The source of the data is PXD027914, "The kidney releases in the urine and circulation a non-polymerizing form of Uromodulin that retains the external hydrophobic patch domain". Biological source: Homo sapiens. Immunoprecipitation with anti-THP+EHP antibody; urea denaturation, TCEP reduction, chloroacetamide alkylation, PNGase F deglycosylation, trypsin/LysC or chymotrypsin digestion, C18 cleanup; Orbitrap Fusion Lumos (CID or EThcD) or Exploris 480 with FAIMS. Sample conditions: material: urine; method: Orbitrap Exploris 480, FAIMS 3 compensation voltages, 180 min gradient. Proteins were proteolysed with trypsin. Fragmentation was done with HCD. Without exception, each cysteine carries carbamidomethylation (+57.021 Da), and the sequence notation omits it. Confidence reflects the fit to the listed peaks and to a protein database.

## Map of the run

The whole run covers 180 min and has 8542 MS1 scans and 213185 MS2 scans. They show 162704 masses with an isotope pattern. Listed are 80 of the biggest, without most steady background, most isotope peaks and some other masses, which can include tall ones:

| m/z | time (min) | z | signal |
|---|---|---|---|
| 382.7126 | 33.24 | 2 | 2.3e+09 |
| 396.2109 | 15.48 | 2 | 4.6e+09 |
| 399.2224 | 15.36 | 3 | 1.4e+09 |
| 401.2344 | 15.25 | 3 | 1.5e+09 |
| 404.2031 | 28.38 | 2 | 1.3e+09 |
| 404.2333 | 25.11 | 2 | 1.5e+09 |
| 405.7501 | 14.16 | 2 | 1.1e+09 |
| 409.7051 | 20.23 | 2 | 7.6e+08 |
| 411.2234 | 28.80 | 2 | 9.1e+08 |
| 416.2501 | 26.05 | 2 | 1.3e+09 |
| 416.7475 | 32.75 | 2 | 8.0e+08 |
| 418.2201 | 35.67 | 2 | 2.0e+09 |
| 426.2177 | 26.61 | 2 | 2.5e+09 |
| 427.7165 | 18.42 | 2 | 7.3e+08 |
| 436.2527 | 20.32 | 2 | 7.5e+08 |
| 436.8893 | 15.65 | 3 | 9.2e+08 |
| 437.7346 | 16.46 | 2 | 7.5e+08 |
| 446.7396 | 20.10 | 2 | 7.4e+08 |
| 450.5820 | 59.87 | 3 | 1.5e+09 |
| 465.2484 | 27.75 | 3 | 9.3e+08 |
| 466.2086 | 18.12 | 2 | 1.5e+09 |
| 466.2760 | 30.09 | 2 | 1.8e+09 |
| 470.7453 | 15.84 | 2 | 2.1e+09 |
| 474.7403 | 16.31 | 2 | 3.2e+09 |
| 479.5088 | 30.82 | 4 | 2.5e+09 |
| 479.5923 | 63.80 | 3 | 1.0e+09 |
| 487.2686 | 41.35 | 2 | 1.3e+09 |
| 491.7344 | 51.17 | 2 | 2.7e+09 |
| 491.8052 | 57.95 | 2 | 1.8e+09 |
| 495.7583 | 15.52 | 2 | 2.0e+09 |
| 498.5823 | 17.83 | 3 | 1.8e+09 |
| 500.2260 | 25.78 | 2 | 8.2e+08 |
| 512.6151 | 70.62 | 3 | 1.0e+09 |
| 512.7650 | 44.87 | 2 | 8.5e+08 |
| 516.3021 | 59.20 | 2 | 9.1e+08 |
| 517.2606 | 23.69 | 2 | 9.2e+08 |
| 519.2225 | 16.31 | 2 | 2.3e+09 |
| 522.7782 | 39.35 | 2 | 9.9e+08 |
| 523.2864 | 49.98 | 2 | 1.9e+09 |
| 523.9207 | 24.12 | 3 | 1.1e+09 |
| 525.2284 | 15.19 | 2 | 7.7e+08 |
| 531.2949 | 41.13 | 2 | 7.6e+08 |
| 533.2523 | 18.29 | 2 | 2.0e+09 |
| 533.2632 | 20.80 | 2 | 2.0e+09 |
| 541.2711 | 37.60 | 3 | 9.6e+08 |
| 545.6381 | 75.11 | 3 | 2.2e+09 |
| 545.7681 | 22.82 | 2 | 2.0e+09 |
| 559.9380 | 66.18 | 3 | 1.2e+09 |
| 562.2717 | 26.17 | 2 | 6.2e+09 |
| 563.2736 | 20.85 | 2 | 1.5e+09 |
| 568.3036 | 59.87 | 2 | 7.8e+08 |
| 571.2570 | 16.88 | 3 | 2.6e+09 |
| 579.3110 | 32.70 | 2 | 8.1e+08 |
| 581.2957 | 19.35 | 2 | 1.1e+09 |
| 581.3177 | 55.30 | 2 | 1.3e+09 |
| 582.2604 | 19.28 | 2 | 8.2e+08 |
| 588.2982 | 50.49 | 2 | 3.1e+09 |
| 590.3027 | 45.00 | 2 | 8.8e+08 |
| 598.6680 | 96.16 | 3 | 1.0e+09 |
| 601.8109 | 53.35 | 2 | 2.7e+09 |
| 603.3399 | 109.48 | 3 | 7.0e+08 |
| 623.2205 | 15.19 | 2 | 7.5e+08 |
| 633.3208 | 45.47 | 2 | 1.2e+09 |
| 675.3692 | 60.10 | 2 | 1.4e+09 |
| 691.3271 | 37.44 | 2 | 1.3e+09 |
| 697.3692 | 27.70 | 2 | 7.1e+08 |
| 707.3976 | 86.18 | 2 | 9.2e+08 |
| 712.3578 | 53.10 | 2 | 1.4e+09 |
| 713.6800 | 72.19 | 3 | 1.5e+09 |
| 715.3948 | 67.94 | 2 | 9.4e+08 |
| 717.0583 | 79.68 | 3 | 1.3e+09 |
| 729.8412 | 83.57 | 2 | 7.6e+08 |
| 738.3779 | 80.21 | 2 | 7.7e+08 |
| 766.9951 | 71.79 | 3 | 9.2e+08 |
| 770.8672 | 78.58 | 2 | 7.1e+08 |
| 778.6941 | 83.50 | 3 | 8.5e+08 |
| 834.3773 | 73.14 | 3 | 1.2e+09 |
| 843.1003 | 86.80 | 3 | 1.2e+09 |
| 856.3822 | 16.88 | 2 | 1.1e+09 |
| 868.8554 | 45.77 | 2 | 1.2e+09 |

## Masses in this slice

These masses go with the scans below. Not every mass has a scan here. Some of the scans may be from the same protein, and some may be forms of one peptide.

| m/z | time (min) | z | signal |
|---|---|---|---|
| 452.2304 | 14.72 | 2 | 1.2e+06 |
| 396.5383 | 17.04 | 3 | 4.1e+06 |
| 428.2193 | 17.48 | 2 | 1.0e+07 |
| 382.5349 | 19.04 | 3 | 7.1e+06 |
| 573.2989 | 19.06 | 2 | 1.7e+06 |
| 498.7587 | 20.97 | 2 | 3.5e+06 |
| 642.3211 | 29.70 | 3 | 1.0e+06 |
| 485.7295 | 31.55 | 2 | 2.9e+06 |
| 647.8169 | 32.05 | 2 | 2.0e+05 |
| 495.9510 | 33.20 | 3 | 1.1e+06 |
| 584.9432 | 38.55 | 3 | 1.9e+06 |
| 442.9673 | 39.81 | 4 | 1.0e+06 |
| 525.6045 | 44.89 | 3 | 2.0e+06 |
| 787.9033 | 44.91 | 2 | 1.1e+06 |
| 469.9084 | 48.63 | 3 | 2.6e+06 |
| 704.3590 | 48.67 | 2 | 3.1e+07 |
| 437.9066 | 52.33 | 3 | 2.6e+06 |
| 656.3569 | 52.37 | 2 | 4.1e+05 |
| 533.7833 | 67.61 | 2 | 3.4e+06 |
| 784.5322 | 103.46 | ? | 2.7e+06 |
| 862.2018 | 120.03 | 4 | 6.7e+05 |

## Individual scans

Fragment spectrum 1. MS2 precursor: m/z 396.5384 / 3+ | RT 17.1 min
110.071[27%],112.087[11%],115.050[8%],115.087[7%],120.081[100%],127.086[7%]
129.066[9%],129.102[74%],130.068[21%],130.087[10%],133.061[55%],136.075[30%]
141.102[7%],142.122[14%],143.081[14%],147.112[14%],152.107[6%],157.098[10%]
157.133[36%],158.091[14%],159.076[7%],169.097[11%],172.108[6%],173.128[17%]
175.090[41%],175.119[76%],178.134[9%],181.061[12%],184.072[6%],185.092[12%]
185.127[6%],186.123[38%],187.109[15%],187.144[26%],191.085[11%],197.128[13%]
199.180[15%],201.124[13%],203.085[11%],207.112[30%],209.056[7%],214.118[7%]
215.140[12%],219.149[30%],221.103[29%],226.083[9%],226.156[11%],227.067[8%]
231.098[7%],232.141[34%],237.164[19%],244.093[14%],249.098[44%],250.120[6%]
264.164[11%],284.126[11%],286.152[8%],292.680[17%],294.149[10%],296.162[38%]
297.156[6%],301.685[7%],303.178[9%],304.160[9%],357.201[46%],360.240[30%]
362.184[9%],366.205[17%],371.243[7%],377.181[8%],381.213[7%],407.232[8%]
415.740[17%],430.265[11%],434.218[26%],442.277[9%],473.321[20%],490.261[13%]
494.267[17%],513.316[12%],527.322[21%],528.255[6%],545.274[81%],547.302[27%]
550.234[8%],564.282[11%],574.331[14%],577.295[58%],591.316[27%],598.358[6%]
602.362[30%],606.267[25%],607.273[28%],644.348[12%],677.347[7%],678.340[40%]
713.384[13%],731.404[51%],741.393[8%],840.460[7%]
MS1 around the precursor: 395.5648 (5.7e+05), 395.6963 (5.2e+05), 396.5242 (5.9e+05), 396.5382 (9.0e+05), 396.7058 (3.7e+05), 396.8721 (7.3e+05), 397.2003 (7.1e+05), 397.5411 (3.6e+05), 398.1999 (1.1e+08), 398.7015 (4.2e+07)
Peak annotations:
175.119: y1
232.141: y2
473.321: y4
237.164: y4++
602.362: y5
301.685: y5++
731.404: y6
366.205: y6++
415.740: y7++
244.093: b2
158.091: y1-NH3
172.108: y3-NH3++
292.680: y5-H2O++
357.201: y6-H2O++
226.083: b2-H2O
227.067: b2-NH3
112.087: imm(R-NH3)
Plausible peptides: {"DQNVEELKGR": 0.99}
Source protein: Apolipoprotein A-IV (APOA4, P06727)

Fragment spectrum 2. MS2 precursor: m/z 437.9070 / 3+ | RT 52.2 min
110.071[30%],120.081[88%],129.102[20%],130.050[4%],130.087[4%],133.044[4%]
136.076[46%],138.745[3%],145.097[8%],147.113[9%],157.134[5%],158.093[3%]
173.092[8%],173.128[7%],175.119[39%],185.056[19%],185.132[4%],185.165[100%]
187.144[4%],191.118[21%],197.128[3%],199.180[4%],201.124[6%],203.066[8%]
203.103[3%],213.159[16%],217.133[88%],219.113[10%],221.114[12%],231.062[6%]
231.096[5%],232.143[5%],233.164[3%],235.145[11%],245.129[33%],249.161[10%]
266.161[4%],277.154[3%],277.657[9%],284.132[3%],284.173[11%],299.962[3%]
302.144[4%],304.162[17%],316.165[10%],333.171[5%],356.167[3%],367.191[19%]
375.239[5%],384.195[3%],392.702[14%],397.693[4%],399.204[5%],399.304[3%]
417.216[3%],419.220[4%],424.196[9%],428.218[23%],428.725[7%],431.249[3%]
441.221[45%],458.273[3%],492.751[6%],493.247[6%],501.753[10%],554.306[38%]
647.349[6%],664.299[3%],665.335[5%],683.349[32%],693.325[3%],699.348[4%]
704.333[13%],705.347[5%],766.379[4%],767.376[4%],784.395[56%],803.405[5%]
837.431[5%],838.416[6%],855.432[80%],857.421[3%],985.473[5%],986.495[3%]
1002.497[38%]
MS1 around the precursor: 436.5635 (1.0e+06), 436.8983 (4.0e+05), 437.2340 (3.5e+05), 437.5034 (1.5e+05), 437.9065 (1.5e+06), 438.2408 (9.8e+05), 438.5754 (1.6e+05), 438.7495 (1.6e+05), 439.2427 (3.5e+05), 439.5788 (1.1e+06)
Peak annotations:
175.119: y1
304.162: y2
441.221: y3
221.114: y3++
554.306: y4
277.657: y4++
683.349: y5
784.395: y6
392.702: y6++
855.432: y7
428.218: y7++
1002.497: y8
501.753: y8++
367.191: y9+++
213.159: b2
158.093: y1-NH3
424.196: y3-NH3
665.335: y5-H2O
333.171: y5-H2O++
766.379: y6-H2O
767.376: y6-NH3
837.431: y7-H2O
838.416: y7-NH3
419.220: y7-H2O++
985.473: y8-NH3
492.751: y8-H2O++
493.247: y8-NH3++
185.165: a2
145.097: int AT-CO
173.092: int AT
191.118: int FA-CO
197.128: int VP
203.103: int TE-CO
217.133: int PF-CO
219.113: int FA
231.096: int TE
245.129: int PF
316.165: int PFA
417.216: int PFAT
110.071: imm(H)
120.081: imm(F)
Plausible peptides: {"LVPFATELHER": 0.99}
Source protein: Apolipoprotein A-IV (APOA4, P06727)

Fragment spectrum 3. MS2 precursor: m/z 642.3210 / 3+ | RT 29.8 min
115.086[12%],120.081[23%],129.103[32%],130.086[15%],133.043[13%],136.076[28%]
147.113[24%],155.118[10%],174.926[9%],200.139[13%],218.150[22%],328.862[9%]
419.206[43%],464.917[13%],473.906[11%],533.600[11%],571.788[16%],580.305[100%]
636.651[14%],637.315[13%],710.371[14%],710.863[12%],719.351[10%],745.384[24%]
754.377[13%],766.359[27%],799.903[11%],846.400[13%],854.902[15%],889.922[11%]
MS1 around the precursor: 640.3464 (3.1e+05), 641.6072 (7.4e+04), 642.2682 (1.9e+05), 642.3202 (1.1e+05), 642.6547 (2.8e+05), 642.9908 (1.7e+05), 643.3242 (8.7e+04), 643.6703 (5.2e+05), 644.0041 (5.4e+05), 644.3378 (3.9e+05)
Peak annotations:
147.113: y1
218.150: y2
766.359: y6
419.206: b3
580.305: b9++
710.371: b11++
889.922: b14++
129.103: y1-H2O
130.086: y1-NH3
200.139: y2-H2O
571.788: b9-NH3++
636.651: parent-NH3+++
120.081: imm(F)
133.043: imm(C(cam))
136.076: imm(Y)
Plausible peptides: {"RFDFRPKPDPYCQAK": 0.90}
Source protein: Bis(monoacylglycero)phosphate synthase CLN5 (CLN5, O75503)

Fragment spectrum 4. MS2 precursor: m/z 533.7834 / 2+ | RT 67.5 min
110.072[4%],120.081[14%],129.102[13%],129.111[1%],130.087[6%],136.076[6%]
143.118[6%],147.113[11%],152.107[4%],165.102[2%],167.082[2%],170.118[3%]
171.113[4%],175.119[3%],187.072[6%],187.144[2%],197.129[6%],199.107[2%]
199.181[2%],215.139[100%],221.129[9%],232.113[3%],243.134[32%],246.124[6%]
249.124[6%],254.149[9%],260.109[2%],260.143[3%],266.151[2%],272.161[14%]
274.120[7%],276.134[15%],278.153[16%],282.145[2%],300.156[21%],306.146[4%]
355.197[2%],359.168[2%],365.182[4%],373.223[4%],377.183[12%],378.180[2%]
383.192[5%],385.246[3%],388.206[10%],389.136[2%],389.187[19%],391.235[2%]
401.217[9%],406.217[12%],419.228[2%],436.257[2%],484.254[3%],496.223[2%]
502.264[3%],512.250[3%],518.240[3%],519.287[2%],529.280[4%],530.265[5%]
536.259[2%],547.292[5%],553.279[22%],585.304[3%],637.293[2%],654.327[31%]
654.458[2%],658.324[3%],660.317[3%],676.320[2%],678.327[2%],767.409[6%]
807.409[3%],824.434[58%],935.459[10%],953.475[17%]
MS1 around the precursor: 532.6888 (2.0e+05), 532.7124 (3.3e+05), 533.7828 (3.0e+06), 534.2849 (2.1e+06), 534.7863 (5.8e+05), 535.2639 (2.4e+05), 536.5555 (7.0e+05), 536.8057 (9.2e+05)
Peak annotations:
147.113: y1
278.153: y2
553.279: y4
654.327: y5
767.409: y6
824.434: y7
953.475: y8
243.134: b2
300.156: b3
129.102: y1-H2O
130.087: y1-NH3
260.143: y2-H2O
389.187: y3-NH3
536.259: y4-NH3
807.409: y7-NH3
935.459: y8-H2O
282.145: b3-H2O
215.139: a2
272.161: a3
143.118: int GL-CO
171.113: int GL
187.072: int EG
221.129: int TF-CO
232.113: int QM-CO
249.124: int TF
260.109: int QM
276.134: int FQ
377.183: int TFQ
419.228: int GLTF
120.081: imm(F)
Plausible peptides: {"LEGLTFQMK": 0.99}
Source protein: Apolipoprotein A-IV (APOA4, P06727)

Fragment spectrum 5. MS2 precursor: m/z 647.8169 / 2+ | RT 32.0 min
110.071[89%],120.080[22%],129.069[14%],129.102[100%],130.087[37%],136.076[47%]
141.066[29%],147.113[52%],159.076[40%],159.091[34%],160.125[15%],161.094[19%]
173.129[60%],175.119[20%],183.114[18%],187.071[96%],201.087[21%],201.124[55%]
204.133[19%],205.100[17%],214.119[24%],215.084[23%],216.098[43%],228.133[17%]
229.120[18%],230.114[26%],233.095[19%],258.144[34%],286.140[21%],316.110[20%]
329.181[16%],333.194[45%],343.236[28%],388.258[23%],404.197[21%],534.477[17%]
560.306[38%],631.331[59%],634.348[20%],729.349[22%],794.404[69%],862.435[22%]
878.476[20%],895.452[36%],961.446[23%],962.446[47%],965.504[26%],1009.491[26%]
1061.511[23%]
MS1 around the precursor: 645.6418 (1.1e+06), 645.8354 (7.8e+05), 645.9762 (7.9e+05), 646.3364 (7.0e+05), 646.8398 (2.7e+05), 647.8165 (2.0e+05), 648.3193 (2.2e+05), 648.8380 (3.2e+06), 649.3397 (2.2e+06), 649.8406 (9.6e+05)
Peak annotations:
147.113: y1
388.258: y3
560.306: y5
631.331: y6
794.404: y7
895.452: y8
1009.491: y9
187.071: b2
286.140: b3
129.102: y1-H2O
130.087: y1-NH3
159.076: a2
258.144: a3
136.076: imm(Y)
Plausible peptides: {"GEVNTYAGDLQK": 0.99}
Source protein: Apolipoprotein A-IV (APOA4, P06727)

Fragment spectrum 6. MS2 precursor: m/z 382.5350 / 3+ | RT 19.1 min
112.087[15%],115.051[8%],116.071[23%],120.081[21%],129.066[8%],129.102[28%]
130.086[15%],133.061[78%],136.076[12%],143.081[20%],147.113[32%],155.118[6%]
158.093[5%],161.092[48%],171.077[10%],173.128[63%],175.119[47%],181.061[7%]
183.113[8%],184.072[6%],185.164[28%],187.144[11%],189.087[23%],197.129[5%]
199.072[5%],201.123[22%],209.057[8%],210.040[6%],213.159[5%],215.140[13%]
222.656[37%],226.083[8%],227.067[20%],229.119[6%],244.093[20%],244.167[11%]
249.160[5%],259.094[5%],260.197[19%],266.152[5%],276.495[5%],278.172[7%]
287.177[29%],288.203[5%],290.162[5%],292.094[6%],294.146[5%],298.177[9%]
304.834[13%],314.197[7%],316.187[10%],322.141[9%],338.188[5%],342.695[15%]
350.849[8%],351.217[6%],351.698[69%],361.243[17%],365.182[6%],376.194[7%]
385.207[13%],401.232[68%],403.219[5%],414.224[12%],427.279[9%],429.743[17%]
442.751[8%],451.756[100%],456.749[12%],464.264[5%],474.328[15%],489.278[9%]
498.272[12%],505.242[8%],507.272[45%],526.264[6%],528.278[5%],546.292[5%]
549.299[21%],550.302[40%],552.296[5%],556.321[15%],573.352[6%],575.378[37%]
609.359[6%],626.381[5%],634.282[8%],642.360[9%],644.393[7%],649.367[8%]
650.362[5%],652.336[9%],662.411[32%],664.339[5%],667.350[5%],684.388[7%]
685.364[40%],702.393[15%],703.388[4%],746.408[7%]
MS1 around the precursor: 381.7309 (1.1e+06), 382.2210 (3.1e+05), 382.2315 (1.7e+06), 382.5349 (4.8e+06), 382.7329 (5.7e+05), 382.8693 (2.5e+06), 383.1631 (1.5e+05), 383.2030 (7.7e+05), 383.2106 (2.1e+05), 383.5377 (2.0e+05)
Peak annotations:
175.119: y1
222.656: y3++
573.352: y4
287.177: y4++
702.393: y5
351.698: y5++
401.232: y6++
451.756: y7++
244.093: b2
158.093: y1-NH3
314.197: y2-NH3
427.279: y3-NH3
556.321: y4-NH3
278.172: y4-H2O++
685.364: y5-NH3
342.695: y5-H2O++
442.751: y7-H2O++
507.272: y8-NH3++
226.083: b2-H2O
227.067: b2-NH3
528.278: int EELR
112.087: imm(R-NH3)
Plausible peptides: {"DQTVEELRR": 0.99}
Source protein: Apolipoprotein A-IV (APOA4, P06727)

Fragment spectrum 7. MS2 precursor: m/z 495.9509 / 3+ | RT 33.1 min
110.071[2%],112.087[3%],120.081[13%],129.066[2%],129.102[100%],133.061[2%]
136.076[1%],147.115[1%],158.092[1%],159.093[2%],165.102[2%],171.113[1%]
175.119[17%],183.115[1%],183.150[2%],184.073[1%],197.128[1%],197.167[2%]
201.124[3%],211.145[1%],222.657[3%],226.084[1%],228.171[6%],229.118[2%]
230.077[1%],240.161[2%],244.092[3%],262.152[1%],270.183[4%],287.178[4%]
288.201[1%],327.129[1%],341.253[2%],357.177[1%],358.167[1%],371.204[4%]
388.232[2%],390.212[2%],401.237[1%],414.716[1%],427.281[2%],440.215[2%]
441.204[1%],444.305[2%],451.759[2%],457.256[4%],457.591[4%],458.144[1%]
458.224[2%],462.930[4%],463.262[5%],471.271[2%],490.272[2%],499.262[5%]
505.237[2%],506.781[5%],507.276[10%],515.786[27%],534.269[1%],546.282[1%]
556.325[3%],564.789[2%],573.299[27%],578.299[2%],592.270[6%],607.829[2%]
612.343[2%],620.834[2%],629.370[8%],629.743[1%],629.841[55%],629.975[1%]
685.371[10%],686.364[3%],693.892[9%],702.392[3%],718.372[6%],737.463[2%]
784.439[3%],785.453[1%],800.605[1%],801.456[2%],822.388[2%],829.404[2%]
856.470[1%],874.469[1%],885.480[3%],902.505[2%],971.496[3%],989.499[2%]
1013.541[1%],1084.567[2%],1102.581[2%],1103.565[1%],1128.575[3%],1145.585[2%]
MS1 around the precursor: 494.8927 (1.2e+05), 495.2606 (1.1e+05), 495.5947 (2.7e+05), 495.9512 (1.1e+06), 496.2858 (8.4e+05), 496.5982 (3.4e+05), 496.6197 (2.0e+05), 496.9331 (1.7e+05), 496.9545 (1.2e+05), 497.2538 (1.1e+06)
Against scan 6, the neutral mass is about 340.25 Da heavier. Shared peaks include scan 6's y1, y3++, y4++, y5, y6++ and y7++.
Peak annotations:
175.119: y1
444.305: y3
222.657: y3++
287.178: y4++
702.392: y5
801.456: y6
401.237: y6++
902.505: y7
451.759: y7++
515.786: y8++
1145.585: y9
573.299: y9++
629.841: y10++
693.892: y11++
462.930: y11+++
228.171: b2
341.253: b3
457.256: b8++
158.092: y1-NH3
427.281: y3-NH3
556.325: y4-NH3
685.371: y5-NH3
784.439: y6-NH3
885.480: y7-NH3
1013.541: y8-NH3
506.781: y8-H2O++
507.276: y8-NH3++
1128.575: y9-NH3
564.789: y9-NH3++
620.834: y10-H2O++
211.145: b2-NH3
490.272: parent-NH3+++
183.115: int TV-H2O
201.124: int TV
229.118: int ID
244.092: int DQ
357.177: int IDQ
458.224: int IDQT
112.087: imm(R-NH3)
463.262: y11+++ iso1
Plausible peptides: {"VKIDQTVEELRR": 0.99}
Source protein: Apolipoprotein A-IV (APOA4, P06727)

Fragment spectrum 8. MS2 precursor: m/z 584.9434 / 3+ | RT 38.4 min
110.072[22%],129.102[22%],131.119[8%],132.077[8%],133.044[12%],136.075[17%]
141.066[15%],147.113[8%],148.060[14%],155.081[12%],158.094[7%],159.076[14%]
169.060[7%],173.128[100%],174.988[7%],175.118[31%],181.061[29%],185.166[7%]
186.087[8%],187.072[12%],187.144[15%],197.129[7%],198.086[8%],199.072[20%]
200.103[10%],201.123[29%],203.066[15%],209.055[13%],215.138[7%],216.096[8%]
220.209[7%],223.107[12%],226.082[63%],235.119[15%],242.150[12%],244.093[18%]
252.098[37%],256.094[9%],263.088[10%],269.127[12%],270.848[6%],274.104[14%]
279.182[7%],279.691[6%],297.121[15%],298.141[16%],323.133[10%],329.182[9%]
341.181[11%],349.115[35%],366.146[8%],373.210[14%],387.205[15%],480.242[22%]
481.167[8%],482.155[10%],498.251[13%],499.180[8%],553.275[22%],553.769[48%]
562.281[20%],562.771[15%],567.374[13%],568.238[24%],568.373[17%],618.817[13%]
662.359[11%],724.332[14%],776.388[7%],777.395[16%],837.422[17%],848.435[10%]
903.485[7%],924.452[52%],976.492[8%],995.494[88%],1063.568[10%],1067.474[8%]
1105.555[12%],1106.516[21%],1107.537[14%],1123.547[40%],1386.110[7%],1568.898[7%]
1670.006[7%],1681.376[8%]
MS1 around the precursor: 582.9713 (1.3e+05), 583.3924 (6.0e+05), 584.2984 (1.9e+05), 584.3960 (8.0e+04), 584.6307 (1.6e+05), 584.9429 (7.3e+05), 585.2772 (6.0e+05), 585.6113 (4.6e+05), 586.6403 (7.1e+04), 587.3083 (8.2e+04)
Peak annotations:
148.060: y1
263.088: y2
568.238: y5
724.332: y6
837.422: y7
924.452: y8
995.494: y9
498.251: y9++
1123.547: y10
562.281: y10++
618.817: y11++
244.093: b2
1105.555: y10-H2O
1106.516: y10-NH3
553.275: y10-H2O++
553.769: y10-NH3++
226.082: b2-H2O
297.121: b3-H2O
499.180: b5-H2O
216.096: a2
256.094: int ADS-H2O
274.104: int ADS
329.182: int SLQ
110.072: imm(H)
Plausible peptides: {"ENADSLQASLRPHADE": 0.99}
Source protein: Apolipoprotein A-IV (APOA4, P06727)

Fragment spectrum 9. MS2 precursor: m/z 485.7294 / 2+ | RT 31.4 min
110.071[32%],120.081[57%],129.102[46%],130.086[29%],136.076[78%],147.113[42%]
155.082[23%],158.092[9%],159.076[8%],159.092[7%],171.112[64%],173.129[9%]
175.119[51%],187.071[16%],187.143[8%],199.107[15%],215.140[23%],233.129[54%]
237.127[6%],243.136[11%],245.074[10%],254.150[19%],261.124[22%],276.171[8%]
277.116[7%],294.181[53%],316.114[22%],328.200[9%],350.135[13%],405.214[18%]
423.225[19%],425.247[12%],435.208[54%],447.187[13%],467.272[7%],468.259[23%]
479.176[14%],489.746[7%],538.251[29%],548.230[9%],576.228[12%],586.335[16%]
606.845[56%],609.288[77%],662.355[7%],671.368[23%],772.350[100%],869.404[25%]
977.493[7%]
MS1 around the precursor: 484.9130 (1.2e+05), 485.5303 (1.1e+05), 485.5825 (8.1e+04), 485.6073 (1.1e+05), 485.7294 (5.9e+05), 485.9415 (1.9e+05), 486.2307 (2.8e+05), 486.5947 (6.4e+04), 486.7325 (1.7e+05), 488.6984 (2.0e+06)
Peak annotations:
147.113: y1
294.181: y2
423.225: y3
538.251: y4
609.288: y5
772.350: y6
869.404: y7
435.208: y7++
199.107: b2
548.230: b5
129.102: y1-H2O
130.086: y1-NH3
276.171: y2-H2O
405.214: y3-H2O
171.112: a2
159.076: int AD-CO
187.071: int AD
233.129: int PY-CO
261.124: int PY
277.116: int EF
316.114: int ADE
350.135: int YAD
447.187: int PYAD
479.176: int YADE
576.228: int PYADE
120.081: imm(F)
136.076: imm(Y)
Plausible peptides: {"TPYADEFK": 0.99}
Source protein: Apolipoprotein A-IV (APOA4, P06727)

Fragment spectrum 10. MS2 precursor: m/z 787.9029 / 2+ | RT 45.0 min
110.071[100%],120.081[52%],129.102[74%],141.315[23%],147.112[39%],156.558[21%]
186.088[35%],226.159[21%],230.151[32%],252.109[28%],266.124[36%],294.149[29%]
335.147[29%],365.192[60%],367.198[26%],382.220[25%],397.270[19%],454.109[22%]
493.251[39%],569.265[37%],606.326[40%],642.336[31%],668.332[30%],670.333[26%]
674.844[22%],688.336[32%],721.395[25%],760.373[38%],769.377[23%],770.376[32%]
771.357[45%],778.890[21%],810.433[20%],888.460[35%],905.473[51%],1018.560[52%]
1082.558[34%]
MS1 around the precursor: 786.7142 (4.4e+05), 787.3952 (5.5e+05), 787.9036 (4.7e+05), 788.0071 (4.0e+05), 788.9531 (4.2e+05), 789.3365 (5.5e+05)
Peak annotations:
147.112: y1
294.149: y2
569.265: y4
670.333: y5
1082.558: y9
365.192: b3
493.251: b4
606.326: b5
905.473: b8
129.102: y1-H2O
230.151: y2-CH4SO
1018.560: y9-CH4SO
888.460: b8-NH3
778.890: parent-H2O++
252.109: int NH
266.124: int HQ
110.071: imm(H)
120.081: imm(F)
Plausible peptides: {"LNHQLEGLTFQM[Oxidation]K": 0.99}
Source protein: Apolipoprotein A-IV (APOA4, P06727)

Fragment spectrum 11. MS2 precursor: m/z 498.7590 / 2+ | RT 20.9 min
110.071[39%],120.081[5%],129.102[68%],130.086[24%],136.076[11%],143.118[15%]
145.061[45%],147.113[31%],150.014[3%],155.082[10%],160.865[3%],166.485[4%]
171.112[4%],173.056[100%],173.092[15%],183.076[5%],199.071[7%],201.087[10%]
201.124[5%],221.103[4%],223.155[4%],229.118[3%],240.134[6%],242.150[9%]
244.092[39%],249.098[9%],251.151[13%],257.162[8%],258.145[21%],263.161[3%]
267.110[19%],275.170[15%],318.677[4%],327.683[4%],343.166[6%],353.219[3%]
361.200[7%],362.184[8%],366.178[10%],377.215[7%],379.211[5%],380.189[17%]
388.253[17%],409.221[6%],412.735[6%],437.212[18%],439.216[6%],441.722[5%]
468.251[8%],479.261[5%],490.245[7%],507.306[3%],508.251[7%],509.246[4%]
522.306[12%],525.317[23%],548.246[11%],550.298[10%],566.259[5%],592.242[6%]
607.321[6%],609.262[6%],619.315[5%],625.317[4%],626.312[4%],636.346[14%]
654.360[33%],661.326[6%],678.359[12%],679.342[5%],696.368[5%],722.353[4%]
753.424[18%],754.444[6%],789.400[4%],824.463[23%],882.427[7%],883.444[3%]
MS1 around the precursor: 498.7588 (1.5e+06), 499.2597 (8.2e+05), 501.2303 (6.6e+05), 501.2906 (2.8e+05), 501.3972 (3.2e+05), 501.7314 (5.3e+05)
Peak annotations:
147.113: y1
275.170: y2
388.253: y3
525.317: y4
263.161: y4++
654.360: y5
327.683: y5++
753.424: y6
377.215: y6++
824.463: y7
412.735: y7++
173.056: b1
244.092: b2
343.166: b3
609.262: b5
722.353: b6
129.102: y1-H2O
130.086: y1-NH3
257.162: y2-H2O
258.145: y2-NH3
507.306: y4-H2O
636.346: y5-H2O
318.677: y5-H2O++
145.061: a1
490.245: parent-NH3++
143.118: int AV-CO
171.112: int AV
201.124: int VE-CO
223.155: int HL-CO
229.118: int VE
242.150: int LQ
249.098: int EH-H2O
251.151: int HL
267.110: int EH
362.184: int EHL-H2O
366.178: int VEH
379.211: int HLQ
380.189: int EHL
437.212: int AVEH
479.261: int VEHL
508.251: int EHLQ
110.071: imm(H)
Plausible peptides: {"[Carbamyl]-EAVEHLQK": 0.90}
Source protein: Apolipoprotein A-IV (APOA4, P06727)

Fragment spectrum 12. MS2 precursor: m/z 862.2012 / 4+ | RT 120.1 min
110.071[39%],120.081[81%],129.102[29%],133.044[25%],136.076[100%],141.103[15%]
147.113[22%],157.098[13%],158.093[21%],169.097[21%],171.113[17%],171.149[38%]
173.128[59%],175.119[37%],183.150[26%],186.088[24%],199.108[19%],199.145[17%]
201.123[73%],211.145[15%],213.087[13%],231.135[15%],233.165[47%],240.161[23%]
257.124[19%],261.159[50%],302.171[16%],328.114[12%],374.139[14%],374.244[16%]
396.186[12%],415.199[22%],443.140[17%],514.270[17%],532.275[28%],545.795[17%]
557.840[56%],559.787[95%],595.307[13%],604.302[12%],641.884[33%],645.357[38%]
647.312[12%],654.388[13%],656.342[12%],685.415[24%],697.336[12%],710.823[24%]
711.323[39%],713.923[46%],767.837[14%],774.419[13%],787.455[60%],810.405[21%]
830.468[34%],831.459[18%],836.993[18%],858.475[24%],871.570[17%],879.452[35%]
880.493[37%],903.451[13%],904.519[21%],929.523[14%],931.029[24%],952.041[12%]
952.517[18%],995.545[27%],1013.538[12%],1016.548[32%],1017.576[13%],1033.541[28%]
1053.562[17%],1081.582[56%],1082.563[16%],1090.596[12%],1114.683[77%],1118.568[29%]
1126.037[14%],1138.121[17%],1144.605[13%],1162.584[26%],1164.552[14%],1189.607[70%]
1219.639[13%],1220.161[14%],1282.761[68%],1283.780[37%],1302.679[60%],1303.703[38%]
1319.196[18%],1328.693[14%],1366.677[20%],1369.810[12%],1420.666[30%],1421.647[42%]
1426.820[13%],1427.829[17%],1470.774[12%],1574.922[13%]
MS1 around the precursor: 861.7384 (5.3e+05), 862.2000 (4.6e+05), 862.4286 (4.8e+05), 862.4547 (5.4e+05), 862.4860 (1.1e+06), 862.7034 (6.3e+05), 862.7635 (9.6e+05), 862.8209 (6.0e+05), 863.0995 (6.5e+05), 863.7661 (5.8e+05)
Peak annotations:
175.119: y1
871.570: y8
1114.683: y10
557.840: y10++
1369.810: y13
685.415: y13++
1426.820: y14
713.923: y14++
787.455: y15++
836.993: y16++
880.493: y17++
931.029: y18++
995.545: y19++
1081.582: y21++
1138.121: y22++
1219.639: y23++
261.159: b2
374.244: b3
810.405: b7
158.093: y1-NH3
233.165: a2
532.275: int PTYLG
120.081: imm(F)
136.076: imm(Y)
1427.829: y14 iso1
Plausible peptides: {"IFLYSGEPTYLGN[Deamidated]ETSVFGPTGN[Deamidated]KTLGLAIKR": 0.95}
Source protein: Bis(monoacylglycero)phosphate synthase CLN5 (CLN5, O75503)

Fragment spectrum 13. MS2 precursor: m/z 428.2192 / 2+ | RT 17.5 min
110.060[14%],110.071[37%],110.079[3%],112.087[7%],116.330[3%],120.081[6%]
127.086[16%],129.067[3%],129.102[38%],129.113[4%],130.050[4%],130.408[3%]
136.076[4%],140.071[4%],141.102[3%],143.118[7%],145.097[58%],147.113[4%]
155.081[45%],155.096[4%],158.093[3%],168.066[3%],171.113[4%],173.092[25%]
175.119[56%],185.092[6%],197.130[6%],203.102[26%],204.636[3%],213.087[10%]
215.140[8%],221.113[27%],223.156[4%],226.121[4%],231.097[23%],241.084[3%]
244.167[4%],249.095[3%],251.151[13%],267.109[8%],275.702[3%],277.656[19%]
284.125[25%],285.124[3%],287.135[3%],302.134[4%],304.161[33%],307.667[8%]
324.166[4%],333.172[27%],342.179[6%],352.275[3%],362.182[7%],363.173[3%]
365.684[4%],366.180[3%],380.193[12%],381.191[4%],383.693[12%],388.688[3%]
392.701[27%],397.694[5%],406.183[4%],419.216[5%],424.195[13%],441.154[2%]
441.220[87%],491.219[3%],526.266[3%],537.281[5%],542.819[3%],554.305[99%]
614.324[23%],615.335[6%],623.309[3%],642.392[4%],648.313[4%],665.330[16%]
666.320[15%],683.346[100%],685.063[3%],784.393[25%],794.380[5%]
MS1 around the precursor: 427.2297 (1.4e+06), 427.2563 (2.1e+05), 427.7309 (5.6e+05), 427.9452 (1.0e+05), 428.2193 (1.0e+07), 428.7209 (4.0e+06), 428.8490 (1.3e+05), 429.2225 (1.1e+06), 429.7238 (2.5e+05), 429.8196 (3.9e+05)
Compared with scan 2, the neutral mass is about 456.28 Da lighter. Recurring here: that scan's y1, y2, y3, y4, y4++, y5, y6 and y6++.
Peak annotations:
175.119: y1
304.161: y2
441.220: y3
554.305: y4
277.656: y4++
683.346: y5
342.179: y5++
784.393: y6
392.701: y6++
173.092: b2
302.134: b3
158.093: y1-NH3
287.135: y2-NH3
424.195: y3-NH3
537.281: y4-NH3
665.330: y5-H2O
666.320: y5-NH3
333.172: y5-H2O++
383.693: y6-H2O++
155.081: b2-H2O
284.125: b3-H2O
145.097: a2
419.216: parent-H2O++
203.102: int TE-CO
213.087: int TE-H2O
223.156: int LH-CO
231.097: int TE
251.151: int LH
267.109: int HE
362.182: int ELH-H2O
380.193: int ELH
110.071: imm(H)
112.087: imm(R-NH3)
129.113: imm(R)
Plausible peptides: {"ATELHER": 0.99}
Source protein: Apolipoprotein A-IV (APOA4, P06727)

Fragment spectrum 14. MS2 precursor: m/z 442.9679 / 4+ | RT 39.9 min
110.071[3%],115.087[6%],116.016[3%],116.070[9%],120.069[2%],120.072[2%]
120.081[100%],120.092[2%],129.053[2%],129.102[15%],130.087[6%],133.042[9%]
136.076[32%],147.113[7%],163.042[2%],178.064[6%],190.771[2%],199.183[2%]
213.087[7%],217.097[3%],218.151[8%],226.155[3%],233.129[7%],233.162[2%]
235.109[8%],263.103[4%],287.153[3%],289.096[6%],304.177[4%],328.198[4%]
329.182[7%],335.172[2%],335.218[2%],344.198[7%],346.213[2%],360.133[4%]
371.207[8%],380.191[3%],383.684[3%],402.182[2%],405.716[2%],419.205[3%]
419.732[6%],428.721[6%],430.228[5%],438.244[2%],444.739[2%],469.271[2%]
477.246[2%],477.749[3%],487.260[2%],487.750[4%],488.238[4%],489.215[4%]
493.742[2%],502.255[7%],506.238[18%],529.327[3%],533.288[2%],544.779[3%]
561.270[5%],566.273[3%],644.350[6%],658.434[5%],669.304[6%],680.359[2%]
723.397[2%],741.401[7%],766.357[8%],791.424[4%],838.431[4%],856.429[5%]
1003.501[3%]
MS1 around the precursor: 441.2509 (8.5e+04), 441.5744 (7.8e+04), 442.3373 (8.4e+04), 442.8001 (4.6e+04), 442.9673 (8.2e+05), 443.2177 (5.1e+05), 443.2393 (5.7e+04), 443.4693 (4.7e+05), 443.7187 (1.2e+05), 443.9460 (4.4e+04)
Against scan 3, the neutral mass is about 156.10 Da lighter. Shared peaks include that scan's y1, y2 and y6. Moved by the same mass, divided by the ion's charge: scan 3's b3 to 263.103 (b2 here), b9++ to 502.255 (b8++ here).
Peak annotations:
147.113: y1
218.151: y2
346.213: y3
506.238: y4
669.304: y5
766.357: y6
383.684: y6++
263.103: b2
566.273: b4
791.424: b6
444.739: b7++
1003.501: b8
502.255: b8++
335.172: b8+++
129.102: y1-H2O
130.087: y1-NH3
328.198: y3-H2O
329.182: y3-NH3
489.215: y4-NH3
493.742: b8-NH3++
235.109: a2
213.087: int PD
226.155: int PK
289.096: int CQ
304.177: int FR
360.133: int CQA
419.205: int DFR
529.327: int FRPK
120.081: imm(F)
133.042: imm(C(cam))
136.076: imm(Y)
Plausible peptides: {"FDFRPKPDPYCQAK": 0.99}
Source protein: Bis(monoacylglycero)phosphate synthase CLN5 (CLN5, O75503)

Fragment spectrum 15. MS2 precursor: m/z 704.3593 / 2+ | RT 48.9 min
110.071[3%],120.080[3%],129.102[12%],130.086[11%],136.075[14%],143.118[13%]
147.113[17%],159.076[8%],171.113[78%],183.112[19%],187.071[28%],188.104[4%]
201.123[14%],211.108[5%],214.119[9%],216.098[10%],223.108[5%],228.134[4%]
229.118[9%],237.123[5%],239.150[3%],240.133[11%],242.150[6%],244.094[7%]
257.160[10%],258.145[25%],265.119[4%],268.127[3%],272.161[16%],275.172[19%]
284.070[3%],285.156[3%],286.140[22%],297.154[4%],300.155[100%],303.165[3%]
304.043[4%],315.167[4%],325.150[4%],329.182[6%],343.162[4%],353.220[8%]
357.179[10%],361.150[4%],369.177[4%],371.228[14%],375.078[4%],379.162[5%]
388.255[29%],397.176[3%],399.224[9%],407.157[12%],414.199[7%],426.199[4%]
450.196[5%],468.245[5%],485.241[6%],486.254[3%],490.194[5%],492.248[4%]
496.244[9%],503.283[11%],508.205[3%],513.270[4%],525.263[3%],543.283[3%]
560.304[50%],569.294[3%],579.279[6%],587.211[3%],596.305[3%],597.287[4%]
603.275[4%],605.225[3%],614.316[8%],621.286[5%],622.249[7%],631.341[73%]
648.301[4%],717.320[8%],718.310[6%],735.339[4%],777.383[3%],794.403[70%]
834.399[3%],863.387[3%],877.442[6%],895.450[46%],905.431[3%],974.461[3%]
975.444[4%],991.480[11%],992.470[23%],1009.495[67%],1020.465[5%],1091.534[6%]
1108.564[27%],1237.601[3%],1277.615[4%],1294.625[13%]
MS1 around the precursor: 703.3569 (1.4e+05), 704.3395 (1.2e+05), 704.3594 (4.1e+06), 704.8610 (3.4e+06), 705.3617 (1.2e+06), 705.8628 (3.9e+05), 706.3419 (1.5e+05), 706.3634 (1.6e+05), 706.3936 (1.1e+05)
Against scan 5, the neutral mass is about 113.08 Da heavier. The peaks in common include that scan's y1, y3, y5, y6, y7, y8 and y9. Moved by the same mass: scan 5's b2 to 300.155 (b3 here), b3 to 399.224 (b4 here).
Peak annotations:
147.113: y1
275.172: y2
388.255: y3
503.283: y4
560.304: y5
631.341: y6
794.403: y7
895.450: y8
1009.495: y9
1108.564: y10
1237.601: y11
1294.625: y12
171.113: b2
300.155: b3
399.224: b4
513.270: b5
614.316: b6
777.383: b7
905.431: b9
1020.465: b10
129.102: y1-H2O
130.086: y1-NH3
257.160: y2-H2O
258.145: y2-NH3
371.228: y3-NH3
486.254: y4-NH3
543.283: y5-NH3
877.442: y8-H2O
991.480: y9-H2O
992.470: y9-NH3
1091.534: y10-NH3
1277.615: y12-NH3
496.244: b5-NH3
596.305: b6-H2O
597.287: b6-NH3
143.118: a2
272.161: a3
159.076: int GE-CO
187.071: int GE
188.104: int NT-CO
201.123: int EV-CO
211.108: int EV-H2O
214.119: int VN
216.098: int NT
229.118: int EV
237.123: int TY-CO
242.150: int LQ
244.094: int AGD
265.119: int TY
268.127: int GEV-H2O
286.140: int GEV
297.154: int VNT-H2O
315.167: int VNT
325.150: int EVN-H2O
343.162: int EVN
357.179: int DLQ
361.150: int NTY-H2O
379.162: int NTY
407.157: int YAGD
414.199: int GDLQ
450.196: int NTYA
136.075: imm(Y)
Plausible peptides: {"LGEVNTYAGDLQK": 0.99}
Source protein: Apolipoprotein A-IV (APOA4, P06727)

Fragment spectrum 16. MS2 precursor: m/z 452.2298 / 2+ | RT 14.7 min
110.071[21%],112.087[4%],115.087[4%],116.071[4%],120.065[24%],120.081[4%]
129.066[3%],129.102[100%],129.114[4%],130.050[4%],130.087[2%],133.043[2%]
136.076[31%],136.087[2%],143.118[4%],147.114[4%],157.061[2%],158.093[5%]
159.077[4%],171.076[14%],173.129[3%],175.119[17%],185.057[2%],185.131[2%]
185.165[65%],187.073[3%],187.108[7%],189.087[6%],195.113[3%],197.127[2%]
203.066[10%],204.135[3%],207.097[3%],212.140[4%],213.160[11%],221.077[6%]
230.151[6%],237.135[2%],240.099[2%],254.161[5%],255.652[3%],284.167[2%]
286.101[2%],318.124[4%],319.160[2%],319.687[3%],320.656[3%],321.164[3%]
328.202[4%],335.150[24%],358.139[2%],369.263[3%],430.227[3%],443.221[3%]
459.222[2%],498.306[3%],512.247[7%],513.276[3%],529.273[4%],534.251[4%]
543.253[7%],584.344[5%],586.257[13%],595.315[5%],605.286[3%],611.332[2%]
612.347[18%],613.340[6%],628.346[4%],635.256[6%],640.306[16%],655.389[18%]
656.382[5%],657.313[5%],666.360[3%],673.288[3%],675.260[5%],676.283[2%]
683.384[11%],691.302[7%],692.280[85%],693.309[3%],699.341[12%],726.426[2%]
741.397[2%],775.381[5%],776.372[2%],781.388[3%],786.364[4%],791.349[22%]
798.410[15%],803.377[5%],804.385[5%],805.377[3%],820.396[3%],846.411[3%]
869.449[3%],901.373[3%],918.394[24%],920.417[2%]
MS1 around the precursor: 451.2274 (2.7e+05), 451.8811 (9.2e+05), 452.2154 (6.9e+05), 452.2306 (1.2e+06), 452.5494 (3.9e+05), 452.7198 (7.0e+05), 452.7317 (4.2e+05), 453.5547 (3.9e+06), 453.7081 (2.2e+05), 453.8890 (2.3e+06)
Peak annotations:
221.077: y2
691.302: y6
804.385: y7
213.160: b2
369.263: b3
498.306: b4
612.347: b5
683.384: b6
798.410: b7
203.066: y2-H2O
673.288: y6-H2O
595.315: b5-NH3
666.360: b6-NH3
781.388: b7-NH3
185.165: a2
655.389: a6
443.221: parent-H2O++
513.276: int LREN
112.087: imm(R-NH3)
129.114: imm(R)
Plausible peptides: {"VLRENADS": 0.99}
Source protein: Apolipoprotein A-IV (APOA4, P06727)

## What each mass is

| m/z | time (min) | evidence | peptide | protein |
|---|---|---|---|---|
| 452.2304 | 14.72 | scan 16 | VLRENADS | APOA4 |
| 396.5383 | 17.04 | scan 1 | DQNVEELKGR | APOA4 |
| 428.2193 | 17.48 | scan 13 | ATELHER | APOA4 |
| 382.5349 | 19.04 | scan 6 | DQTVEELRR | APOA4 |
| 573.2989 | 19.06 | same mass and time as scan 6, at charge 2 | DQTVEELRR | APOA4 |
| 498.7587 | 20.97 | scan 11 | [Carbamyl]-EAVEHLQK | APOA4 |
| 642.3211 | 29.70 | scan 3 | RFDFRPKPDPYCQAK | CLN5 |
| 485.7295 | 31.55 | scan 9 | TPYADEFK | APOA4 |
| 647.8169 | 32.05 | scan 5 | GEVNTYAGDLQK | APOA4 |
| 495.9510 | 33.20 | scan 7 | VKIDQTVEELRR | APOA4 |
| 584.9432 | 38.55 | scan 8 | ENADSLQASLRPHADE | APOA4 |
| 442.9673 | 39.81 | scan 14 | FDFRPKPDPYCQAK | CLN5 |
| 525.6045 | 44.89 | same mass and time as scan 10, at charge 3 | LNHQLEGLTFQM[Oxidation]K | APOA4 |
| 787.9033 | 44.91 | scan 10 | LNHQLEGLTFQM[Oxidation]K | APOA4 |
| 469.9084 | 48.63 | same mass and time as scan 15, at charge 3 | LGEVNTYAGDLQK | APOA4 |
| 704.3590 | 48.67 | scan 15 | LGEVNTYAGDLQK | APOA4 |
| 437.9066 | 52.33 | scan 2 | LVPFATELHER | APOA4 |
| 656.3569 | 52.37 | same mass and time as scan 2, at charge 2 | LVPFATELHER | APOA4 |
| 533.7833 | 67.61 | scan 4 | LEGLTFQMK | APOA4 |
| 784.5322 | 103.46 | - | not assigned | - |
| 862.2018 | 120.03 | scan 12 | IFLYSGEPTYLGN[Deamidated]ETSVFGPTGN[Deamidated]KTLGLAIKR | CLN5 |

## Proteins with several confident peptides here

- Scans 1, 2, 4, 5, 6, 7, 8, 9, 10, 11, 13, 15 and 16: 13 peptides of Apolipoprotein A-IV (APOA4, P06727). These scans cover residues 44-51, 66-78, 80-90, 167-185, 191-200, 202-221 and 234-246 of its 396 residues.
- Scans 3, 12 and 14: 3 peptides of Bis(monoacylglycero)phosphate synthase CLN5 (CLN5, O75503). These scans cover residues 59-73 and 259-290 of its 358 residues.